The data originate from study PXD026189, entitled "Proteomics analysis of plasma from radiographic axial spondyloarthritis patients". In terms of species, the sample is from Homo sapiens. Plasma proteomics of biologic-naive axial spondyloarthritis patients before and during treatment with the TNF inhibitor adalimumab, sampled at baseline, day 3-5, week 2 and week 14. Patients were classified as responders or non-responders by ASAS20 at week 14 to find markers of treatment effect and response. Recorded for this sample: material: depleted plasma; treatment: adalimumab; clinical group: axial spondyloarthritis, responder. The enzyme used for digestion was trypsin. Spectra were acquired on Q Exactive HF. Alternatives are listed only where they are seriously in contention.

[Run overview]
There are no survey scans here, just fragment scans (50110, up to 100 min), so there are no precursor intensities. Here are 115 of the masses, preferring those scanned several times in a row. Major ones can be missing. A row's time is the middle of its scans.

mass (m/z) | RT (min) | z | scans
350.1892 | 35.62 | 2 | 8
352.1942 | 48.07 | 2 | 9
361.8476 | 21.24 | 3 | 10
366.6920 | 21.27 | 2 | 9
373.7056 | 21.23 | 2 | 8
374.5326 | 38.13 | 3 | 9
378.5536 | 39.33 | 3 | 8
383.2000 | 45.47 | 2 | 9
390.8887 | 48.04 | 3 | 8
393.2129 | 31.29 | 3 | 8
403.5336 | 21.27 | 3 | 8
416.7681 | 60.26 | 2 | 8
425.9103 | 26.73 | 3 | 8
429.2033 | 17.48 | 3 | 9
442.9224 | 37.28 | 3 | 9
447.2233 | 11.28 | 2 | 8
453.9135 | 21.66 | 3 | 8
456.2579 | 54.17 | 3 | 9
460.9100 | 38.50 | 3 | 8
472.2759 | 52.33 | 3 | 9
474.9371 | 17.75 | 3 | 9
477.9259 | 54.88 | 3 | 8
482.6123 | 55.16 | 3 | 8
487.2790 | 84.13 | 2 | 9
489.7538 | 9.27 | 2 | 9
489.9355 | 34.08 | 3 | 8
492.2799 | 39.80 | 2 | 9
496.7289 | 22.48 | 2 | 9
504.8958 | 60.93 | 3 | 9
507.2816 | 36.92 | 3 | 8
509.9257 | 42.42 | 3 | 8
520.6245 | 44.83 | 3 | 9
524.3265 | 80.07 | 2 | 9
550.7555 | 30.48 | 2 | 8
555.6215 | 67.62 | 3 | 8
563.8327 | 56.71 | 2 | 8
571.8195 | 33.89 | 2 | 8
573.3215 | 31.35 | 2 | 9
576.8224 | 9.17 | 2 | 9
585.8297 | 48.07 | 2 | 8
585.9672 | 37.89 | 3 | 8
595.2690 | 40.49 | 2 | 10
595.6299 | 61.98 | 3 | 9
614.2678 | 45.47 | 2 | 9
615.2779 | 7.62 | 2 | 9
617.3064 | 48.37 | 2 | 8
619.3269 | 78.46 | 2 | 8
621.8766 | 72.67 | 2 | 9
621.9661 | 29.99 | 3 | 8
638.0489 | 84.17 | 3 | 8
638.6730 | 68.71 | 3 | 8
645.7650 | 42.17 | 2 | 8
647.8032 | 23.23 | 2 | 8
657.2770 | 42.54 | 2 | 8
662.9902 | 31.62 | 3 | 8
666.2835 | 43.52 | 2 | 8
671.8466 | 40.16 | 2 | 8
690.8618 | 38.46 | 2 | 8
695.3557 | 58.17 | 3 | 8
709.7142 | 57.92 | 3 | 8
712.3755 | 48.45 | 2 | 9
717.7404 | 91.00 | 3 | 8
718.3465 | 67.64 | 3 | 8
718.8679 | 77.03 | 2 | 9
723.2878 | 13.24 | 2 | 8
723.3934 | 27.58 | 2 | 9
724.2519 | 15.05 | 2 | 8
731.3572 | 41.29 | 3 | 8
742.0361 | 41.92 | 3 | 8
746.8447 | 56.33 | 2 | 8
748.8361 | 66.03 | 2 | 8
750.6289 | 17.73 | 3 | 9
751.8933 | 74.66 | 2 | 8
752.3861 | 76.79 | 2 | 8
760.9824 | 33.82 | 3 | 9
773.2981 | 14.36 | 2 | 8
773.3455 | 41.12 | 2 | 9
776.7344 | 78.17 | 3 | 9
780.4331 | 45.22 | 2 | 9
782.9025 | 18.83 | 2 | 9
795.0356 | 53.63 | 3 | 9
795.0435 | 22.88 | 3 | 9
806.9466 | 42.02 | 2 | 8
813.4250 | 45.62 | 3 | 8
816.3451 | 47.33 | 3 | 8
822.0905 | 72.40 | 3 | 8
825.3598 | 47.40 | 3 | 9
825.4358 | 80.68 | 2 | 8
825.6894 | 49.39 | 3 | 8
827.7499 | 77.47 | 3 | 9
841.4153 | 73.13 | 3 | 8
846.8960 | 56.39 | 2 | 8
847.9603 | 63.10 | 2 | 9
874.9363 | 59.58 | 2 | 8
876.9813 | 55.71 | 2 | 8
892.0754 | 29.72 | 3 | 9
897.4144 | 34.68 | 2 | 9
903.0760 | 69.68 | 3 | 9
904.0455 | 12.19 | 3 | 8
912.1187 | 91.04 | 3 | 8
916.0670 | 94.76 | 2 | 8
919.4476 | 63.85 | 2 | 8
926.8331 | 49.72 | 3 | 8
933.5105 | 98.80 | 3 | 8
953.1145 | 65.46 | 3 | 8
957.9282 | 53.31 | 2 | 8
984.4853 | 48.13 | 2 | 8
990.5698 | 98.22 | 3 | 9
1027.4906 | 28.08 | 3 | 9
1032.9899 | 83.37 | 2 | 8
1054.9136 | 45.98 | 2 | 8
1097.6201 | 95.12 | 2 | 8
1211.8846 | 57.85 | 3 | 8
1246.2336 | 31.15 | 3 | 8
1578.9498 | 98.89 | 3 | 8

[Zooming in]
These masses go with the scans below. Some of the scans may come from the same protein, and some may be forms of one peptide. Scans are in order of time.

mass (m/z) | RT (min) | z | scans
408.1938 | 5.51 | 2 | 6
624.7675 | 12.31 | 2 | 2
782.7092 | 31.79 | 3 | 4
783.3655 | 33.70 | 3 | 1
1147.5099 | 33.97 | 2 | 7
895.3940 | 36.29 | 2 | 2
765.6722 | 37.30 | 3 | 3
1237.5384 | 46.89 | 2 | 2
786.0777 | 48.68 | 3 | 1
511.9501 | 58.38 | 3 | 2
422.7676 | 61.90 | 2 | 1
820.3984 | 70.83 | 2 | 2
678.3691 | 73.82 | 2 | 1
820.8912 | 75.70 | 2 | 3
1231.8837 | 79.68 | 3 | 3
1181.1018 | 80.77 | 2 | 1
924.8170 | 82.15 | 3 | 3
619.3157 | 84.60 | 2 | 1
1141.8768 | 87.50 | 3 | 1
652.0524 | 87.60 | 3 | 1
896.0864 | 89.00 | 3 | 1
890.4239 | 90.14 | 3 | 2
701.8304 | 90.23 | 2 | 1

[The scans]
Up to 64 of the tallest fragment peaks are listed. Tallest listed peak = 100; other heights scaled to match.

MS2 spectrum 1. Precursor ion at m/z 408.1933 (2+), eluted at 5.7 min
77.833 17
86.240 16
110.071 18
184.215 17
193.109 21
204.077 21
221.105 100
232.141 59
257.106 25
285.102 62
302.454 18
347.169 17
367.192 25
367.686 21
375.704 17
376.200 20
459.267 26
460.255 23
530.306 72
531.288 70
Peak annotations: 110.071 is imm H, 221.105 is b2-CH4SO, 232.141 is y2, 257.106 is a2, 285.102 is b2, 347.169 is y3, 376.200 is precursor-CH4SO(2+), 460.255 is y4, 531.288 is y5
Interpretation: M[Oxidation]HAIN[Deamidated]GR - 0.95
Source protein: Ceruloplasmin (CP, P00450)

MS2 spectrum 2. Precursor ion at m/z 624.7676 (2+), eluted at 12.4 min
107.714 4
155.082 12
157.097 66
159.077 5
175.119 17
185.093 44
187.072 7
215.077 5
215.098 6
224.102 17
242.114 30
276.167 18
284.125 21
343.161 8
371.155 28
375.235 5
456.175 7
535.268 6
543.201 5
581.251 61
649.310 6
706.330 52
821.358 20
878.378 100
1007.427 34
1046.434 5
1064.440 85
Peak annotations: 155.082 is internal PG, 157.097 is a2, 159.077 is internal GE-CO, 175.119 is y1, 185.093 is b2, 187.072 is internal GE, 224.102 is b3-H2O, 242.114 is b3, 276.167 is y2, 284.125 is internal PGE, 343.161 is a4, 371.155 is b4, 375.235 is y3, 456.175 is internal PGEGD, 535.268 is y4, 543.201 is b6, 581.251 is y11(2+), 649.310 is y5, 706.330 is y6, 821.358 is y7, 878.378 is y8, 1007.427 is y9, 1046.434 is y10-H2O, 1064.440 is y10
Interpretation: SPGEGDGNC[Carbamidomethyl]VTR - 0.99
Source protein: Ceruloplasmin (CP, P00450)

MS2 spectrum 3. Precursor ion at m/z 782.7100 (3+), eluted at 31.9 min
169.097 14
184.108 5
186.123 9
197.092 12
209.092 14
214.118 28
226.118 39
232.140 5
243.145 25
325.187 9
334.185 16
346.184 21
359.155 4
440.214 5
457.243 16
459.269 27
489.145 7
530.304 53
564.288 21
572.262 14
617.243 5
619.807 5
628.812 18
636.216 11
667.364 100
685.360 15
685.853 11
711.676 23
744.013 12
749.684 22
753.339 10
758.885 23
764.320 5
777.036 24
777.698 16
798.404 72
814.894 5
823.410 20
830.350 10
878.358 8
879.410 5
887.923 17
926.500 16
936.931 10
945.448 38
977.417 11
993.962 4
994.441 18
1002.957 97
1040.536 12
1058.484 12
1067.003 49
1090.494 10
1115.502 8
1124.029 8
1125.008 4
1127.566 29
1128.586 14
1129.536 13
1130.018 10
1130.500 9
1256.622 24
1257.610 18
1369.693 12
Peak annotations: 186.123 is a2, 197.092 is b2-NH3, 214.118 is b2, 232.140 is y2, 243.145 is internal NK, 325.187 is b3-NH3, 334.185 is y6(2+), 346.184 is y3, 359.155 is internal KDD, 440.214 is b4-NH3, 457.243 is b4, 459.269 is y4, 489.145 is internal DDEE, 530.304 is y5, 564.288 is y10(2+), 572.262 is b5, 619.807 is y11-H2O(2+), 628.812 is y11(2+), 667.364 is y6, 685.360 is y12(2+), 711.676 is y18(3+), 749.684 is y19(3+), 758.885 is y13(2+), 777.036 is precursor-NH3(3+), 798.404 is y7, 814.894 is y14-NH3(2+), 823.410 is y14(2+), 830.350 is b7, 879.410 is y15-NH3(2+), 887.923 is y15(2+), 926.500 is y8, 936.931 is y16-NH3(2+), 945.448 is y16(2+), 977.417 is b8, 993.962 is y17-H2O(2+), 994.441 is y17-NH3(2+), 1002.957 is y17(2+), 1040.536 is y9, 1058.484 is y18-NH3(2+), 1067.003 is y18(2+), 1090.494 is b9, 1115.502 is y19-NH3(2+), 1124.029 is y19(2+), 1127.566 is y10, 1256.622 is y11, 1369.693 is y12
Interpretation: VNKDDEEFIESNKMHAINGR - 0.99
Source protein: Ceruloplasmin (CP, P00450)

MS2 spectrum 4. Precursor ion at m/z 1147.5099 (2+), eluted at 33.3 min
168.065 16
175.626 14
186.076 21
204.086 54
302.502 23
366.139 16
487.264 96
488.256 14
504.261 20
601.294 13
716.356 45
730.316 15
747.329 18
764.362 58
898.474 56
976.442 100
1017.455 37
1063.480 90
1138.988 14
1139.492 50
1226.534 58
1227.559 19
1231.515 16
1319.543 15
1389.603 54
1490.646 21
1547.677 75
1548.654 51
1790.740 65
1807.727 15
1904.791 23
Peak annotations: 487.264 is y4, 504.261 is b4, 601.294 is y5, 730.316 is b6-NH3, 747.329 is b6, 764.362 is y6, 976.442 is y8, 1063.480 is y9, 1138.988 is precursor-NH3(2+), 1226.534 is y10, 1231.515 is b10, 1389.603 is y11, 1490.646 is y12, 1547.677 is y13, 1790.740 is y15, 1807.727 is b15, 1904.791 is b16
Interpretation: FNKNNEGTYYSPN[Deamidated]YNPQSR - 0.98
Source protein: Ceruloplasmin (CP, P00450)

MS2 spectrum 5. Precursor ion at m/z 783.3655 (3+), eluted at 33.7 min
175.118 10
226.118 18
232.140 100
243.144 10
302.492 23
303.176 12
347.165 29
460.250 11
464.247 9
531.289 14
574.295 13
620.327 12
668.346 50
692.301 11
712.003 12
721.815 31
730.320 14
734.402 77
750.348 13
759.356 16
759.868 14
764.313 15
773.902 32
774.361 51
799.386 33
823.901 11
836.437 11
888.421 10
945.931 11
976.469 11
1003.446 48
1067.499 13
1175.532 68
Relative to scan 1, this peptide measures about 1532.70 Da heavier. Recurring here: scan 1's y2, y3, y4 and y5.
Peak annotations: 175.118 is y1, 232.140 is y2, 243.144 is internal NK, 347.165 is y3, 460.250 is y4, 464.247 is y8(2+), 531.289 is y5, 668.346 is y6, 712.003 is y18(3+), 799.386 is y7, 823.901 is y14(2+), 888.421 is y15(2+), 945.931 is y16(2+), 1003.446 is y17(2+), 1067.499 is y18(2+)
Interpretation: VN[Deamidated]KDDEEFIESNKMHAIN[Deamidated]GR - 0.90 or VNKDDEEFIESNKMHAIN[Deamidated]GR selected as M+1 - 0.05
Source protein: Ceruloplasmin (CP, P00450)

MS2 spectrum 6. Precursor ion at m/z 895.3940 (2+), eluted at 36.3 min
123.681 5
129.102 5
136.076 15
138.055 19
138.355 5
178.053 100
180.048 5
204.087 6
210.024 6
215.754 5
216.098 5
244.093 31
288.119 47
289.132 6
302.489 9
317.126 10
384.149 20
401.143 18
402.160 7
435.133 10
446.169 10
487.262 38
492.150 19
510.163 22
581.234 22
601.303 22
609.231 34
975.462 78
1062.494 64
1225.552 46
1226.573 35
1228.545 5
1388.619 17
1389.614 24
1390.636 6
Peak annotations: 136.076 is imm Y, 216.098 is a2, 244.093 is b2, 288.119 is internal EGT, 384.149 is b4-H2O, 402.160 is b4, 487.262 is y4, 601.303 is y5, 975.462 is y8, 1062.494 is y9, 1225.552 is y10, 1388.619 is y11, 1389.614 is y11 13C
Interpretation: NEGTYYSPNYNPQSR - 0.99
Source protein: Ceruloplasmin (CP, P00450)

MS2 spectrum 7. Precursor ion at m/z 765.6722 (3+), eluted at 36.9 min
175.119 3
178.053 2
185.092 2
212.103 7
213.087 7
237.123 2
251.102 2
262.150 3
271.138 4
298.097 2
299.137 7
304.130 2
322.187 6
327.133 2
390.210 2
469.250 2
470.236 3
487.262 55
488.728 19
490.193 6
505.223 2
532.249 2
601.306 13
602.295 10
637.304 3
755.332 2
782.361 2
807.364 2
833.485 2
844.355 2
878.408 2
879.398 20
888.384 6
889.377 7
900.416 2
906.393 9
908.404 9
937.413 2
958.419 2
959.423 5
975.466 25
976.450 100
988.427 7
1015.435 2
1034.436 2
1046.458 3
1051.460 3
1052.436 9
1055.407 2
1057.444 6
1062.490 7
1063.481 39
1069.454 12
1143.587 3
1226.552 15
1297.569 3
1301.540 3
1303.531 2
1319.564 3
Peak annotations: 175.119 is y1, 185.092 is internal SP, 212.103 is internal PN, 213.087 is internal N[Deamidated]P, 251.102 is internal YS, 262.150 is y2, 299.137 is internal SPN, 327.133 is internal YY, 390.210 is y3, 469.250 is y4-H2O, 470.236 is y4-NH3, 487.262 is y4, 488.728 is y8(2+), 490.193 is internal PNYN[Deamidated], 532.249 is y9(2+), 602.295 is y5, 879.398 is y7, 888.384 is b8-H2O, 889.377 is b8-NH3, 906.393 is b8, 959.423 is y8-NH3, 976.450 is y8, 1046.458 is y9-NH3, 1051.460 is b9-H2O, 1052.436 is b9-NH3, 1063.481 is y9, 1069.454 is b9, 1226.552 is y10, 1301.540 is b11-H2O, 1319.564 is b11
Interpretation: FN[Deamidated]KNNEGTYYSPNYN[Deamidated]PQSR - 0.20 or FNKN[Deamidated]NEGTYYSPNYN[Deamidated]PQSR - 0.15 or FN[Deamidated]KNNEGTYYSPN[Deamidated]YNPQSR - 0.15 or FNKNN[Deamidated]EGTYYSPNYN[Deamidated]PQSR - 0.15 or something unlisted - 0.35
Source protein: Ceruloplasmin (CP, P00450), if the peptide is right

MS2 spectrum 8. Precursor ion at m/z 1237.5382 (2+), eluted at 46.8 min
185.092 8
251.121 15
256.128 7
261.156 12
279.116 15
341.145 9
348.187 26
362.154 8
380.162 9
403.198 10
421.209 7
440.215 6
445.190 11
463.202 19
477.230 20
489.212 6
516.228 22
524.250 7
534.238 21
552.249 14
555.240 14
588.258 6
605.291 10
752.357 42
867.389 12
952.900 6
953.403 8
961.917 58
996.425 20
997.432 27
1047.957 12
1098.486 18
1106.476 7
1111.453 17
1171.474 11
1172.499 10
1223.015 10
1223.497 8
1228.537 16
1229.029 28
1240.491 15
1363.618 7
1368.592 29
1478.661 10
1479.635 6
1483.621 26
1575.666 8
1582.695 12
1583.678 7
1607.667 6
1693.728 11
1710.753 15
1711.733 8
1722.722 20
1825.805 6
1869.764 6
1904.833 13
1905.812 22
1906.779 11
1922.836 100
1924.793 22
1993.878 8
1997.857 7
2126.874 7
Peak annotations: 251.121 is a2, 261.156 is y2, 279.116 is b2, 341.145 is internal PDQ, 348.187 is y3, 362.154 is b3-H2O, 380.162 is b3, 421.209 is internal FTTA, 440.215 is internal PDQV, 463.202 is b4-H2O, 477.230 is y4, 524.250 is a5, 534.238 is b5-H2O, 552.249 is b5, 555.240 is internal PDQVD, 588.258 is y5-NH3, 605.291 is y5, 752.357 is y6, 867.389 is y7, 952.900 is y16-H2O(2+), 953.403 is y16-NH3(2+), 961.917 is y16(2+), 996.425 is y8, 997.432 is y17(2+), 1047.957 is y18(2+), 1098.486 is y19(2+), 1106.476 is b10, 1111.453 is y9, 1228.537 is precursor-H2O(2+), 1229.029 is precursor-NH3(2+), 1240.491 is y10, 1363.618 is b12, 1368.592 is y11, 1478.661 is b13, 1483.621 is y12, 1582.695 is y13, 1607.667 is b14, 1693.728 is y14-NH3, 1710.753 is y14, 1722.722 is b15, 1869.764 is b16, 1904.833 is y16-H2O, 1905.812 is y16-NH3, 1922.836 is y16, 1993.878 is y17, 1997.857 is b17, 2126.874 is b18
Interpretation: MFTTAPDQVDKEDEDFQESNK - 0.99
Source protein: Ceruloplasmin (CP, P00450)

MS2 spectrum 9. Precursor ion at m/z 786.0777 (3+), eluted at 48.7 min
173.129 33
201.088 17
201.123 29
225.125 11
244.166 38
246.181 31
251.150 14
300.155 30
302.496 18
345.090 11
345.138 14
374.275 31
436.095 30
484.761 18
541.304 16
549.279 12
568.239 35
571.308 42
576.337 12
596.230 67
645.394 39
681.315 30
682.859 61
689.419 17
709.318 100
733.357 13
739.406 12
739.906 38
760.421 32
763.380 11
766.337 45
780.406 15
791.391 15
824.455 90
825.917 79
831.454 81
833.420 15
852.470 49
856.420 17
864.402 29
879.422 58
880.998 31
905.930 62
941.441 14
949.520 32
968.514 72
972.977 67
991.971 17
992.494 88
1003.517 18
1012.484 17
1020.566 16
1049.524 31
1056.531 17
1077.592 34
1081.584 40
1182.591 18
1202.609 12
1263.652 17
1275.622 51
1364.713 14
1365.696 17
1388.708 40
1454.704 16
Peak annotations: 201.088 is b2, 246.181 is y2, 251.150 is internal HL, 374.275 is y3, 484.761 is y9(2+), 541.304 is y10(2+), 568.239 is a5, 596.230 is b5, 645.394 is y6, 681.315 is a6, 682.859 is y13(2+), 709.318 is b6, 739.406 is y14(2+), 760.421 is y7, 763.380 is b14(2+), 766.337 is b7, 780.406 is precursor-NH3(3+), 824.455 is y16(2+), 831.454 is y8, 856.420 is b16(2+), 879.422 is b8, 880.998 is y17(2+), 949.520 is y18(2+), 968.514 is y9, 991.971 is b19(2+), 992.494 is b9, 1049.524 is b10, 1081.584 is y10, 1275.622 is b12, 1364.713 is y13, 1388.708 is b13
Interpretation: AEEEHLGILGPQ[Deamidated]LHADVGDKVK - 0.95
Source protein: Ceruloplasmin (CP, P00450)

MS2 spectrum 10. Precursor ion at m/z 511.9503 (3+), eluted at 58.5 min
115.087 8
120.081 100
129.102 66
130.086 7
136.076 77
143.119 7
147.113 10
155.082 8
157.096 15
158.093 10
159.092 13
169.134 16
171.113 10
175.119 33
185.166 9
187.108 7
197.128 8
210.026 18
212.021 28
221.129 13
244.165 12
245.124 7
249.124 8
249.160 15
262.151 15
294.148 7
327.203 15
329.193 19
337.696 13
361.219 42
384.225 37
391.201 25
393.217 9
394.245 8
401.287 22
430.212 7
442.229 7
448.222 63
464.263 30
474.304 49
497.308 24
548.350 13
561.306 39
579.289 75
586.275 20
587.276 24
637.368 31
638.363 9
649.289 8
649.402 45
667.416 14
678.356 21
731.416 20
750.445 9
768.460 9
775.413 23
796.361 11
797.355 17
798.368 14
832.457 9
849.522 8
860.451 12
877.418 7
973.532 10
Peak annotations: 120.081 is imm F, 129.102 is y1-H2O, 130.086 is y1-NH3, 147.113 is y1, 171.113 is a2, 294.148 is y2, 327.203 is b3, 337.696 is y6(2+), 384.225 is y4-CH4SO, 391.201 is y3, 393.217 is b7-H2O(2+), 430.212 is y4-H2O, 442.229 is b4, 448.222 is y4, 497.308 is y5-CH4SO, 561.306 is y5, 667.416 is y7-CH4SO, 731.416 is y7, 768.460 is y8-CH4SO, 832.457 is y8, 860.451 is b8, 973.532 is b9
Interpretation: PTKDIFTGLIGPM[Oxidation]K - 0.98
Source protein: Ceruloplasmin (CP, P00450)

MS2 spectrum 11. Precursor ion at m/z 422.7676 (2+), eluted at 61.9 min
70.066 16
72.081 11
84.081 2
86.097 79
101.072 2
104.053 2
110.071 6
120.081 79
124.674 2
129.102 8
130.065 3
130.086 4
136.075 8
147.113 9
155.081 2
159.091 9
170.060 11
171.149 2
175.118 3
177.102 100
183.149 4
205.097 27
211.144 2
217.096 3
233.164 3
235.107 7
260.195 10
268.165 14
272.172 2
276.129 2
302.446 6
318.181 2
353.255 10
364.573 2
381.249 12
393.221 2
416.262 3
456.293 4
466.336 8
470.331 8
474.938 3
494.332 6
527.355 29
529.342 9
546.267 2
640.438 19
Peak annotations: 70.066 is imm P, 84.081 is imm K-NH3, 86.097 is imm L/I, 120.081 is imm F, 129.102 is y1-H2O, 130.086 is y1-NH3, 147.113 is y1, 155.081 is internal GP, 177.102 is a2, 183.149 is internal PI-CO, 205.097 is b2, 211.144 is internal PI, 260.195 is y2, 268.165 is internal LGP, 318.181 is b3, 381.249 is internal LGPI, 470.331 is y4, 527.355 is y5, 640.438 is y6
Interpretation: GFLGPIIK - 0.98
Source protein: Ceruloplasmin (CP, P00450)

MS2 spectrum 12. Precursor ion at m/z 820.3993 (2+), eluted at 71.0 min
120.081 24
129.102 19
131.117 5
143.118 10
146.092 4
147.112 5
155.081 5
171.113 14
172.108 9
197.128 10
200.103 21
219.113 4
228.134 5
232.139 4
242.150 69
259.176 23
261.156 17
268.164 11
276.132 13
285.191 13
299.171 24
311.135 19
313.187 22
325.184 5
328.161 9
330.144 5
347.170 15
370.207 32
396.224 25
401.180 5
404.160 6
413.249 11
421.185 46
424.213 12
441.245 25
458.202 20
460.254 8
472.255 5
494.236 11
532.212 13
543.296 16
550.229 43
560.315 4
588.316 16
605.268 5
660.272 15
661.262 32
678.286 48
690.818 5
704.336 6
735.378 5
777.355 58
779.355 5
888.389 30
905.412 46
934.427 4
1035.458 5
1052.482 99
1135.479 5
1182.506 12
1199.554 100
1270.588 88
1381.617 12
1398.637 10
Peak annotations: 120.081 is imm F, 129.102 is y1-H2O, 143.118 is internal GL-CO, 147.112 is y1, 171.113 is internal GL, 172.108 is internal QA-CO, 200.103 is internal QA, 219.113 is internal AF, 228.134 is internal QV, 242.150 is b3, 261.156 is y2, 276.132 is internal FQ, 299.171 is internal GLQ, 313.187 is internal LQA, 347.170 is internal QAF, 370.207 is b4, 404.160 is y3-NH3, 413.249 is a5, 421.185 is y3, 424.213 is b5-NH3, 441.245 is b5, 460.254 is internal LQAF, 494.236 is internal QAFF, 532.212 is y4-H2O, 550.229 is y4, 560.315 is a6, 588.316 is b6, 660.272 is y5-H2O, 661.262 is y5-NH3, 678.286 is y5, 690.818 is y11-H2O(2+), 735.378 is b7, 777.355 is y6, 888.389 is y7-NH3, 905.412 is y7, 1035.458 is y8-NH3, 1052.482 is y8, 1199.554 is y9, 1270.588 is y10, 1381.617 is y11-NH3, 1398.637 is y11
Interpretation: AGLQAFFQVQEC[Carbamidomethyl]NK - 0.99
Source protein: Ceruloplasmin (CP, P00450)

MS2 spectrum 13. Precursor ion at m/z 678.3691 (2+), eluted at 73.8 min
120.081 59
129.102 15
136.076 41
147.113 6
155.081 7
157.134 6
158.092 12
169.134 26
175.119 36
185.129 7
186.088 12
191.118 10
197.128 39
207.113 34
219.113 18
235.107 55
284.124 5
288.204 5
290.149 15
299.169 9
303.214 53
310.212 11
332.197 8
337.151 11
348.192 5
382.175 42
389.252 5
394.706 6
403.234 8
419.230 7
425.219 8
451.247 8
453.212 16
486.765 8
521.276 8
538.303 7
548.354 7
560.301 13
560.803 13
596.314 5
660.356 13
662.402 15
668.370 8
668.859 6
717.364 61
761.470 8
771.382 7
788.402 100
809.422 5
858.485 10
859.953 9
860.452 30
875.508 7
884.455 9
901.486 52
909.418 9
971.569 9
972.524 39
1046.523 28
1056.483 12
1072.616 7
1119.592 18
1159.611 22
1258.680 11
Peak annotations: 158.092 is y1-NH3, 169.134 is a2, 175.119 is y1, 197.128 is b2, 288.204 is y2, 310.212 is b3, 389.252 is y3, 660.356 is y6, 860.452 is y8, 1046.523 is y9, 1159.611 is y10, 1258.680 is y11
Interpretation: PVIWAEVGDTIR - 0.99
Source protein: Ceruloplasmin (CP, P00450)

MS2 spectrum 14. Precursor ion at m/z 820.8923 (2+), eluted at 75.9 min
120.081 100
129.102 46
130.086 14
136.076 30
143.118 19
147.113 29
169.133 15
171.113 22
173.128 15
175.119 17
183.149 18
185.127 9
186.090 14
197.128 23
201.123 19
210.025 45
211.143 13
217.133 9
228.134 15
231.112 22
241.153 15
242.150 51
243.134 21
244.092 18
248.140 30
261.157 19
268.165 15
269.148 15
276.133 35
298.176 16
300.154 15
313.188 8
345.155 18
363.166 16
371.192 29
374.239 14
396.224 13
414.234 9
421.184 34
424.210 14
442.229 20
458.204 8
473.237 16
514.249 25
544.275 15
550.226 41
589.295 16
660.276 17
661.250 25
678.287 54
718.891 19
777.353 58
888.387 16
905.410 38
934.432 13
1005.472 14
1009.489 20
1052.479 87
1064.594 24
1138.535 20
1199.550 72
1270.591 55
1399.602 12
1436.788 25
Against scan 12, this peptide measures about 0.99 Da heavier. Recurring here: that scan's y3, y4, y5, y6, y7, y8, y9 and y10. Shifted by that mass: that scan's b4 to 371.192, b5 to 442.229, b6 to 589.295.
Peak annotations: 120.081 is imm F, 129.102 is y1-H2O, 130.086 is y1-NH3, 143.118 is internal GL-CO, 147.113 is y1, 171.113 is internal GL, 228.134 is internal QV, 242.150 is b3, 243.134 is internal LQ[Deamidated], 248.140 is internal FQ-CO, 261.157 is y2, 276.133 is internal FQ, 300.154 is internal GLQ[Deamidated], 371.192 is b4, 414.234 is a5, 421.184 is y3, 442.229 is b5, 550.226 is y4, 589.295 is b6, 660.276 is y5-H2O, 661.250 is y5-NH3, 678.287 is y5, 777.353 is y6, 888.387 is y7-NH3, 905.410 is y7, 1052.479 is y8, 1199.550 is y9, 1270.591 is y10
Interpretation: AGLQ[Deamidated]AFFQVQEC[Carbamidomethyl]NK - 0.95
Source protein: Ceruloplasmin (CP, P00450)

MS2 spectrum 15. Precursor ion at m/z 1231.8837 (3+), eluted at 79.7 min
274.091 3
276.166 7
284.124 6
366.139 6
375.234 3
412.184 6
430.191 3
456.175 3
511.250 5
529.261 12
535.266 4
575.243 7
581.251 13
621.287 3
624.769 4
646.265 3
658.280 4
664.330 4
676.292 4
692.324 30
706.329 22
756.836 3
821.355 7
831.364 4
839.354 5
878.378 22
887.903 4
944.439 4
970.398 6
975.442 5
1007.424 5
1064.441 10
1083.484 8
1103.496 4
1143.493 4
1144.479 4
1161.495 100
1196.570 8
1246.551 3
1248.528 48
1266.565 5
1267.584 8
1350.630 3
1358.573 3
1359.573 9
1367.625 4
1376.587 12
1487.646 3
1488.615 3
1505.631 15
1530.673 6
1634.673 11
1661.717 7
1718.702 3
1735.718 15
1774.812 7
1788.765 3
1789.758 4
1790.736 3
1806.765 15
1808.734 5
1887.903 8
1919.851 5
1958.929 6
Relative to scan 2, this peptide measures about 2445.11 Da heavier. Shared peaks include that scan's y3, y4, y6, y7, y8, y9, y10 and y11(2+).
Peak annotations: 276.166 is y2, 284.124 is internal PGE, 375.234 is y3, 412.184 is b4-H2O, 430.191 is b4, 456.175 is internal PGEGD, 511.250 is b5-H2O, 529.261 is b5, 535.266 is y4, 575.243 is internal PGEQY, 581.251 is y11(2+), 624.769 is y12(2+), 664.330 is a6, 676.292 is internal PGEQYT, 692.324 is b6, 706.329 is y6, 756.836 is b13-H2O(2+), 821.355 is y7, 831.364 is b14(2+), 878.378 is y8, 887.903 is b15(2+), 944.439 is b16(2+), 975.442 is b9, 1007.424 is y9, 1064.441 is y10, 1103.496 is b10, 1143.493 is y11-H2O, 1144.479 is y11-NH3, 1161.495 is y11, 1248.528 is y12, 1266.565 is b11, 1358.573 is y13-H2O, 1376.587 is y13, 1488.615 is y14-NH3, 1505.631 is y14, 1530.673 is b13, 1634.673 is y15, 1661.717 is b14, 1718.702 is y16-NH3, 1735.718 is y16, 1774.812 is b15, 1806.765 is y17, 1919.851 is y18, 1958.929 is b17
Interpretation: ADDKVYPGEQYTYMLLATEEQSPGEGDGNC[Carbamidomethyl]VTR - 0.99
Source protein: Ceruloplasmin (CP, P00450)

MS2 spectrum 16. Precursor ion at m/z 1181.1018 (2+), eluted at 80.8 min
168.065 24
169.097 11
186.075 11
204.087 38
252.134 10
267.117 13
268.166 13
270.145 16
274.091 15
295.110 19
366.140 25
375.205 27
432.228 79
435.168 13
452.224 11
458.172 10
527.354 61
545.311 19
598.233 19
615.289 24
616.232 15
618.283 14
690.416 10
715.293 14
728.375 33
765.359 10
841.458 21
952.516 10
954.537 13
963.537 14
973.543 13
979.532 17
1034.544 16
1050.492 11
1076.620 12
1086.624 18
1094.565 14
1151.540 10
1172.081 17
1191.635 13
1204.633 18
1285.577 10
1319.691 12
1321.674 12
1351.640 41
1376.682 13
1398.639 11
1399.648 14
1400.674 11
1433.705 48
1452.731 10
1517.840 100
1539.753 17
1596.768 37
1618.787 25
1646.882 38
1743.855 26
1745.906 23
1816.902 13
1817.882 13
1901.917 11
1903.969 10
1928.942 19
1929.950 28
Peak annotations: 267.117 is a2, 268.166 is internal IGP, 295.110 is b2, 375.205 is y3, 432.228 is y4, 458.172 is b3, 545.311 is y5, 598.233 is b5-H2O, 616.232 is b5, 952.516 is y18(2+), 963.537 is y9, 1076.620 is y10, 1172.081 is precursor-H2O(2+), 1191.635 is y11, 1285.577 is b11, 1398.639 is b12, 1399.648 is b12 13C, 1517.840 is y14, 1646.882 is y15, 1816.902 is b16, 1929.950 is b17
Interpretation: MYYSAVEPTKDIFTGLIGPMK - 0.99
Source protein: Ceruloplasmin (CP, P00450)

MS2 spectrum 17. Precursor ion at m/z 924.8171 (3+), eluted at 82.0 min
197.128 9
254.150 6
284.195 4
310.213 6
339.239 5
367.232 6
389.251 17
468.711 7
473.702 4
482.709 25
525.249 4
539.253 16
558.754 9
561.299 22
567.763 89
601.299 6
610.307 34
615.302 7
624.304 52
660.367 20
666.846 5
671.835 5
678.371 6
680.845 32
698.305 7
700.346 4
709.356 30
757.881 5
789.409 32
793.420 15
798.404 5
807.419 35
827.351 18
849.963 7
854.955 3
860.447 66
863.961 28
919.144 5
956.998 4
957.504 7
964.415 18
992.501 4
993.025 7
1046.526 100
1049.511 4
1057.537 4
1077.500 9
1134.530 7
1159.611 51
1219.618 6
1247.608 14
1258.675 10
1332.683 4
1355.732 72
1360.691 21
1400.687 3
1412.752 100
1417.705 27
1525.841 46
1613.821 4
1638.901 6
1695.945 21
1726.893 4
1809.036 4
Relative to scan 13, the neutral mass is about 1416.71 Da heavier. The peaks in common include scan 13's y3, y6, y8, y9, y10 and y11. Moved by the same mass: that scan's b2 to 1613.821 (b15 here), b3 to 1726.893 (b16 here).
Peak annotations: 197.128 is internal PV, 254.150 is internal GPV, 284.195 is internal LGI, 310.213 is internal PVI, 367.232 is internal LGPV, 389.251 is y3, 473.702 is b8-H2O(2+), 482.709 is b8(2+), 539.253 is b9(2+), 558.754 is b10-H2O(2+), 561.299 is y5, 567.763 is b10(2+), 615.302 is b11-H2O(2+), 624.304 is b11(2+), 660.367 is y6, 671.835 is b12-H2O(2+), 678.371 is y12(2+), 680.845 is b12(2+), 698.305 is b6, 700.346 is b13-H2O(2+), 709.356 is b13(2+), 757.881 is b14(2+), 789.409 is y7, 798.404 is b15-H2O(2+), 807.419 is b15(2+), 827.351 is b7, 854.955 is b16-H2O(2+), 860.447 is y8, 863.961 is b16(2+), 919.144 is precursor-NH3(3+), 956.998 is b17(2+), 957.504 is b17(2+) 13C, 964.415 is b8, 1046.526 is y9, 1077.500 is b9, 1134.530 is b10, 1159.611 is y10, 1247.608 is b11, 1258.675 is y11, 1332.683 is a12, 1355.732 is y12, 1360.691 is b12, 1400.687 is b13-NH3, 1412.752 is y13, 1417.705 is b13, 1525.841 is y14, 1613.821 is b15, 1638.901 is y15, 1695.945 is y16, 1726.893 is b16, 1809.036 is y17
Interpretation: ERGPEEEHLGILGPVIWAEVGDTIR - 0.98
Source protein: Ceruloplasmin (CP, P00450)

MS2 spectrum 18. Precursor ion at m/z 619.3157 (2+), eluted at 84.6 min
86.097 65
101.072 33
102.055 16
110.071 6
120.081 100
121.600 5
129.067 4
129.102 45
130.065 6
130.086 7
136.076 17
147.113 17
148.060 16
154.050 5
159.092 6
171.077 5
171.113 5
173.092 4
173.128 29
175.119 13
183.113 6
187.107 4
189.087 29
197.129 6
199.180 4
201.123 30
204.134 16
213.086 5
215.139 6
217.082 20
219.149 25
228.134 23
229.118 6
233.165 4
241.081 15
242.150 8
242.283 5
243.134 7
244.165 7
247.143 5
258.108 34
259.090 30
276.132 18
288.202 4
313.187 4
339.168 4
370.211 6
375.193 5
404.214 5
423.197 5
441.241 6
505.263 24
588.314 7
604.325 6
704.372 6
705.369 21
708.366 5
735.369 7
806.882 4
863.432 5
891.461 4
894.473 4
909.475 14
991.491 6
Against scan 12, the neutral mass is about 402.17 Da lighter. The peaks in common include scan 12's b3, b4, b5, b6 and b7. Moved by the same mass: that scan's y4 to 148.060 (y1 here), y6 to 375.193 (y3 here).
Peak annotations: 86.097 is imm L/I, 101.072 is a2, 102.055 is imm E, 120.081 is imm F, 129.067 is b2, 148.060 is y1, 242.150 is b3, 258.108 is y2-H2O, 259.090 is y2-NH3, 313.187 is internal LQA, 370.211 is b4, 375.193 is y3, 441.241 is b5, 588.314 is b6, 735.369 is b7, 863.432 is b8
Interpretation: AGLQAFFQVQE - 0.99
Source protein: Ceruloplasmin (CP, P00450)

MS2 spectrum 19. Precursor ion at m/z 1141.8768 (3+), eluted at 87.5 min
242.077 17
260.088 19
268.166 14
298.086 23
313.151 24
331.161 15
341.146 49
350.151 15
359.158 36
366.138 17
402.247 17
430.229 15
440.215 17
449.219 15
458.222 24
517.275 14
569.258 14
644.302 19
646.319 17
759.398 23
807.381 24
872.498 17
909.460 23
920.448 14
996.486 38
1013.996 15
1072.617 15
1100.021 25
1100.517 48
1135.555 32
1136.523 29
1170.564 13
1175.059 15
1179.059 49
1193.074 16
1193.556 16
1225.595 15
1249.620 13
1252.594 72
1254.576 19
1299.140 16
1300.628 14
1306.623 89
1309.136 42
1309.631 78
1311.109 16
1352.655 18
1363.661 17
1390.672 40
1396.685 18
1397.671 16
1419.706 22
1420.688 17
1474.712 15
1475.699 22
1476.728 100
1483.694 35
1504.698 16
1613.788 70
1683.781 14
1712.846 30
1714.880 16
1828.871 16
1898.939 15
Peak annotations: 242.077 is b3-H2O, 260.088 is b3, 331.161 is a4, 341.146 is b4-H2O, 350.151 is internal WY, 359.158 is b4, 430.229 is a5, 440.215 is b5-H2O, 449.219 is internal VWY, 458.222 is b5, 644.302 is b6, 807.381 is b7, 909.460 is y7, 920.448 is b8, 996.486 is y8, 1100.021 is y19(2+), 1100.517 is y19(2+) 13C, 1135.555 is y20(2+), 1136.523 is b10-H2O, 1179.059 is y21(2+), 1225.595 is b11, 1252.594 is y22(2+), 1300.628 is y23-NH3(2+), 1306.623 is y10, 1309.136 is y23(2+), 1309.631 is y23(2+) 13C, 1390.672 is y24(2+), 1419.706 is y11, 1474.712 is y25-H2O(2+), 1476.728 is y12, 1483.694 is y25(2+), 1613.788 is y13, 1683.781 is y29(2+), 1712.846 is y14, 1898.939 is y16
Interpretation: GDSVVWYLFSAGNEADVHGIYFSGNTYLWR - 0.99
Source protein: Ceruloplasmin (CP, P00450)

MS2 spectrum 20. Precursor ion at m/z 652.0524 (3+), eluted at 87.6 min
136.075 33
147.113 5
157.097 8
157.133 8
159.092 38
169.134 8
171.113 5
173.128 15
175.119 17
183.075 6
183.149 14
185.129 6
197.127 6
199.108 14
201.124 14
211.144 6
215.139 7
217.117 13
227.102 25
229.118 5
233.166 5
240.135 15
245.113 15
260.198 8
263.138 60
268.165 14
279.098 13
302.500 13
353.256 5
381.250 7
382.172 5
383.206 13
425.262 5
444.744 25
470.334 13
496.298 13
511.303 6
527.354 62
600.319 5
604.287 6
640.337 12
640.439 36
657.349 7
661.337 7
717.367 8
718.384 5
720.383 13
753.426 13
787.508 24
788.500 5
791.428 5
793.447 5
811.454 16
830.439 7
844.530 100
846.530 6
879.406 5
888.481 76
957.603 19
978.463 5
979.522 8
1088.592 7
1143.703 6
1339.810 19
Against scan 11, this peptide measures about 1109.61 Da heavier. Shared peaks include scan 11's y1, y2, y4, y5 and y6.
Peak annotations: 147.113 is y1, 159.092 is imm W, 169.134 is internal PV-CO, 171.113 is internal LG, 183.149 is internal PI-CO, 197.127 is internal PV, 211.144 is internal PI, 215.139 is internal TI, 217.117 is a2, 227.102 is b2-H2O, 245.113 is b2, 260.198 is y2, 268.165 is internal LGP, 381.250 is internal LGPI, 383.206 is internal PVW, 470.334 is y4, 511.303 is internal KPVW, 527.354 is y5, 640.439 is y6, 787.508 is y7, 791.428 is b14(2+), 793.447 is b7-H2O, 811.454 is b7, 844.530 is y8, 957.603 is y9, 979.522 is b8-H2O, 1143.703 is y10, 1339.810 is y12
Interpretation: [Acetyl]-TTIEKPVWLGFLGPIIK - 0.85 or something unlisted - 0.15
Source protein: Ceruloplasmin (CP, P00450)

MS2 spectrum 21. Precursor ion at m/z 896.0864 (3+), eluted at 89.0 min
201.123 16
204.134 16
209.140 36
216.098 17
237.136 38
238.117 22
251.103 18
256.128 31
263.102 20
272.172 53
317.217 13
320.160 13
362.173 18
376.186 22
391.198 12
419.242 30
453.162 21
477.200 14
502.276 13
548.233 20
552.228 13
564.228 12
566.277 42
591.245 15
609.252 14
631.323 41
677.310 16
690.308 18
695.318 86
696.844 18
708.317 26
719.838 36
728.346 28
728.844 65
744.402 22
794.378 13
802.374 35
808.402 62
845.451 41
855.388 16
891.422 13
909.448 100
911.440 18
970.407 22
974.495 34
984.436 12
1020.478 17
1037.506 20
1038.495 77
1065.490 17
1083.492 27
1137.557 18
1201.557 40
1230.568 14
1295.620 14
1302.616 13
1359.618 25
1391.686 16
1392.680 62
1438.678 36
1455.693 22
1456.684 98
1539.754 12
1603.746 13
Peak annotations: 238.117 is internal PGT-H2O, 251.103 is internal YS, 256.128 is internal PGT, 263.102 is internal FD, 272.172 is y2, 320.160 is b3, 362.173 is internal DVF, 376.186 is internal FDI, 419.242 is y3, 453.162 is internal YSSD, 477.200 is internal DVFD, 502.276 is y4-CH4SO, 548.233 is internal PGTYQ[Deamidated], 566.277 is y4, 591.245 is b6-H2O, 609.252 is b6, 631.323 is y5-CH4SO, 677.310 is y5-H2O, 690.308 is b7-H2O, 695.318 is y5, 696.844 is y12-CH4SO(2+), 708.317 is b7, 719.838 is y12-H2O(2+), 728.844 is y12(2+), 744.402 is y6-CH4SO, 802.374 is y13(2+), 808.402 is y6, 845.451 is y7-CH4SO, 855.388 is b8, 909.448 is y7, 970.407 is b9, 974.495 is y8-CH4SO, 1020.478 is y8-H2O, 1038.495 is y8, 1065.490 is b10-H2O, 1083.492 is b10, 1137.557 is y9-CH4SO, 1201.557 is y9, 1230.568 is b11, 1295.620 is y11-CH4SO, 1302.616 is y10, 1359.618 is y11, 1392.680 is y12-CH4SO, 1438.678 is y12-H2O, 1456.684 is y12, 1539.754 is y13-CH4SO, 1603.746 is y13
Interpretation: GVYSSDVFDIFPGTYQ[Deamidated]TLEM[Oxidation]FPR - 0.98
Source protein: Ceruloplasmin (CP, P00450)

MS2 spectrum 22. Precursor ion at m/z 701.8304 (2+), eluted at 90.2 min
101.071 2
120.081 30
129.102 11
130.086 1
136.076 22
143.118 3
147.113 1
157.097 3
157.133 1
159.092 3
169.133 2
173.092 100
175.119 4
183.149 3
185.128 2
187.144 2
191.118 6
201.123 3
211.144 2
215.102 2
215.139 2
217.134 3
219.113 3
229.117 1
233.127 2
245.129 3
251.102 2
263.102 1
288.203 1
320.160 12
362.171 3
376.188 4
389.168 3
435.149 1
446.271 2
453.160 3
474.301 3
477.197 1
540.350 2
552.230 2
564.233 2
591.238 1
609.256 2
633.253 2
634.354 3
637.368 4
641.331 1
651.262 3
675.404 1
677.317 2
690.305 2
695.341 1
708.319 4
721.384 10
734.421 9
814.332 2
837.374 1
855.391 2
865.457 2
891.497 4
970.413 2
Against scan 21, the neutral mass is about 1283.59 Da lighter. Shared peaks include that scan's b3, b6, b7, b8 and b9. Shifted by that mass: scan 21's y12 to 173.092 (y2 here).
Peak annotations: 120.081 is imm F, 129.102 is a2, 136.076 is imm Y, 157.097 is b2, 173.092 is y2, 201.123 is internal DI-CO, 215.102 is internal DV, 217.134 is internal FP-CO, 229.117 is internal DI, 245.129 is internal FP, 251.102 is internal YS, 263.102 is internal FD, 320.160 is b3, 362.171 is internal DVF, 376.188 is internal FDI, 389.168 is internal SSDV, 453.160 is internal YSSD, 477.197 is internal DVFD, 591.238 is b6-H2O, 609.256 is b6, 690.305 is b7-H2O, 695.341 is y6, 708.319 is b7, 837.374 is b8-H2O, 855.391 is b8, 970.413 is b9
Interpretation: GVYSSDVFDIFPG - 0.99
Source protein: Ceruloplasmin (CP, P00450)

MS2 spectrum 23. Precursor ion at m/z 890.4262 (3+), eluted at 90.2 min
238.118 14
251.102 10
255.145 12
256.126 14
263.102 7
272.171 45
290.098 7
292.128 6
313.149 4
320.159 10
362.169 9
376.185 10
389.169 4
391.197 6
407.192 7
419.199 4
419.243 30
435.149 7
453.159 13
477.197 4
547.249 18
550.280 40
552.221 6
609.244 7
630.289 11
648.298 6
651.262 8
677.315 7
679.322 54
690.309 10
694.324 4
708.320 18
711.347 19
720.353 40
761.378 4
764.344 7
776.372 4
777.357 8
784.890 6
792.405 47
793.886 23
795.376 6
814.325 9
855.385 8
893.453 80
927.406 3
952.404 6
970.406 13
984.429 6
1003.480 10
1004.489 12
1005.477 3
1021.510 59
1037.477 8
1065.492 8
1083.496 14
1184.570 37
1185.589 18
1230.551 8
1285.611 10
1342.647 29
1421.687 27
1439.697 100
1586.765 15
Compared with scan 22, this peptide measures about 1266.61 Da heavier. The peaks in common include that scan's b3, b6, b7, b8 and b9. Shifted by that mass: that scan's y2 to 1439.697 (y12 here).
Peak annotations: 238.118 is internal PGT-H2O, 251.102 is internal YS, 255.145 is y2-NH3, 256.126 is internal PGT, 263.102 is internal FD, 272.171 is y2, 290.098 is internal SSD, 292.128 is internal YQ, 320.159 is b3, 362.169 is internal DVF, 376.185 is internal FDI, 389.169 is internal SSDV, 407.192 is b4, 419.243 is y3, 453.159 is internal YSSD, 477.197 is internal DVFD, 547.249 is internal PGTYQ, 550.280 is y4, 609.244 is b6, 648.298 is internal PGTYQT, 679.322 is y5, 690.309 is b7-H2O, 708.320 is b7, 711.347 is y12-H2O(2+), 720.353 is y12(2+), 792.405 is y6, 793.886 is y13(2+), 855.385 is b8, 893.453 is y7, 952.404 is b9-H2O, 970.406 is b9, 1004.489 is y8-NH3, 1021.510 is y8, 1065.492 is b10-H2O, 1083.496 is b10, 1184.570 is y9, 1285.611 is y10, 1342.647 is y11, 1421.687 is y12-H2O, 1439.697 is y12, 1586.765 is y13
Interpretation: GVYSSDVFDIFPGTYQTLEMFPR - 0.99
Source protein: Ceruloplasmin (CP, P00450)

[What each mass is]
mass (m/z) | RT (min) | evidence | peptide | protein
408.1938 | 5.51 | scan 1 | M[Oxidation]HAIN[Deamidated]GR | CP
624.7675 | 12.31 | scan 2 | SPGEGDGNC[Carbamidomethyl]VTR | CP
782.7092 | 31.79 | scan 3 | VNKDDEEFIESNKMHAINGR | CP
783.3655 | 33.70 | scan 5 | VN[Deamidated]KDDEEFIESNKMHAIN[Deamidated]GR | CP
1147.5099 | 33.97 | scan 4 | FNKNNEGTYYSPN[Deamidated]YNPQSR | CP
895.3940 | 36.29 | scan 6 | NEGTYYSPNYNPQSR | CP
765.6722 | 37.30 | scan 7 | FN[Deamidated]KNNEGTYYSPNYN[Deamidated]PQSR (only a guess) | CP, if the peptide is right
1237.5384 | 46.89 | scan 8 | MFTTAPDQVDKEDEDFQESNK | CP
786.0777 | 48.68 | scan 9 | AEEEHLGILGPQ[Deamidated]LHADVGDKVK | CP
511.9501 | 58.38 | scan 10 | PTKDIFTGLIGPM[Oxidation]K | CP
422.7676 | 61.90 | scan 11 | GFLGPIIK | CP
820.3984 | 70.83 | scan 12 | AGLQAFFQVQEC[Carbamidomethyl]NK | CP
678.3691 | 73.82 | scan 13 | PVIWAEVGDTIR | CP
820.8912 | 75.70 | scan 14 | AGLQ[Deamidated]AFFQVQEC[Carbamidomethyl]NK | CP
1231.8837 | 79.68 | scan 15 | ADDKVYPGEQYTYMLLATEEQSPGEGDGNC[Carbamidomethyl]VTR | CP
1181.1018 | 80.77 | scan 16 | MYYSAVEPTKDIFTGLIGPMK | CP
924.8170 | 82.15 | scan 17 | ERGPEEEHLGILGPVIWAEVGDTIR | CP
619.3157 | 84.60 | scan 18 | AGLQAFFQVQE | CP
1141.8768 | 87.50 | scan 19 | GDSVVWYLFSAGNEADVHGIYFSGNTYLWR | CP
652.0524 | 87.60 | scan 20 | [Acetyl]-TTIEKPVWLGFLGPIIK | CP
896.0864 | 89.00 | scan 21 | GVYSSDVFDIFPGTYQ[Deamidated]TLEM[Oxidation]FPR | CP
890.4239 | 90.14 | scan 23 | GVYSSDVFDIFPGTYQTLEMFPR | CP
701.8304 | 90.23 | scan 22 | GVYSSDVFDIFPG | CP

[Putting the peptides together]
- Scans 1, 2, 3, 4, 5, 6, 8, 9, 10, 11, 12, 13, 14, 15, 16, 17, 18, 19, 20, 21, 22 and 23: 19 peptides of Ceruloplasmin (CP, P00450). These scans cover residues 82-98, 145-177, 346-359, 438-462, 482-500, 538-558, 599-619, 639-668, 800-821, 945-964 and 1009-1031 of its 1065 residues. Scan 7 may belong here too.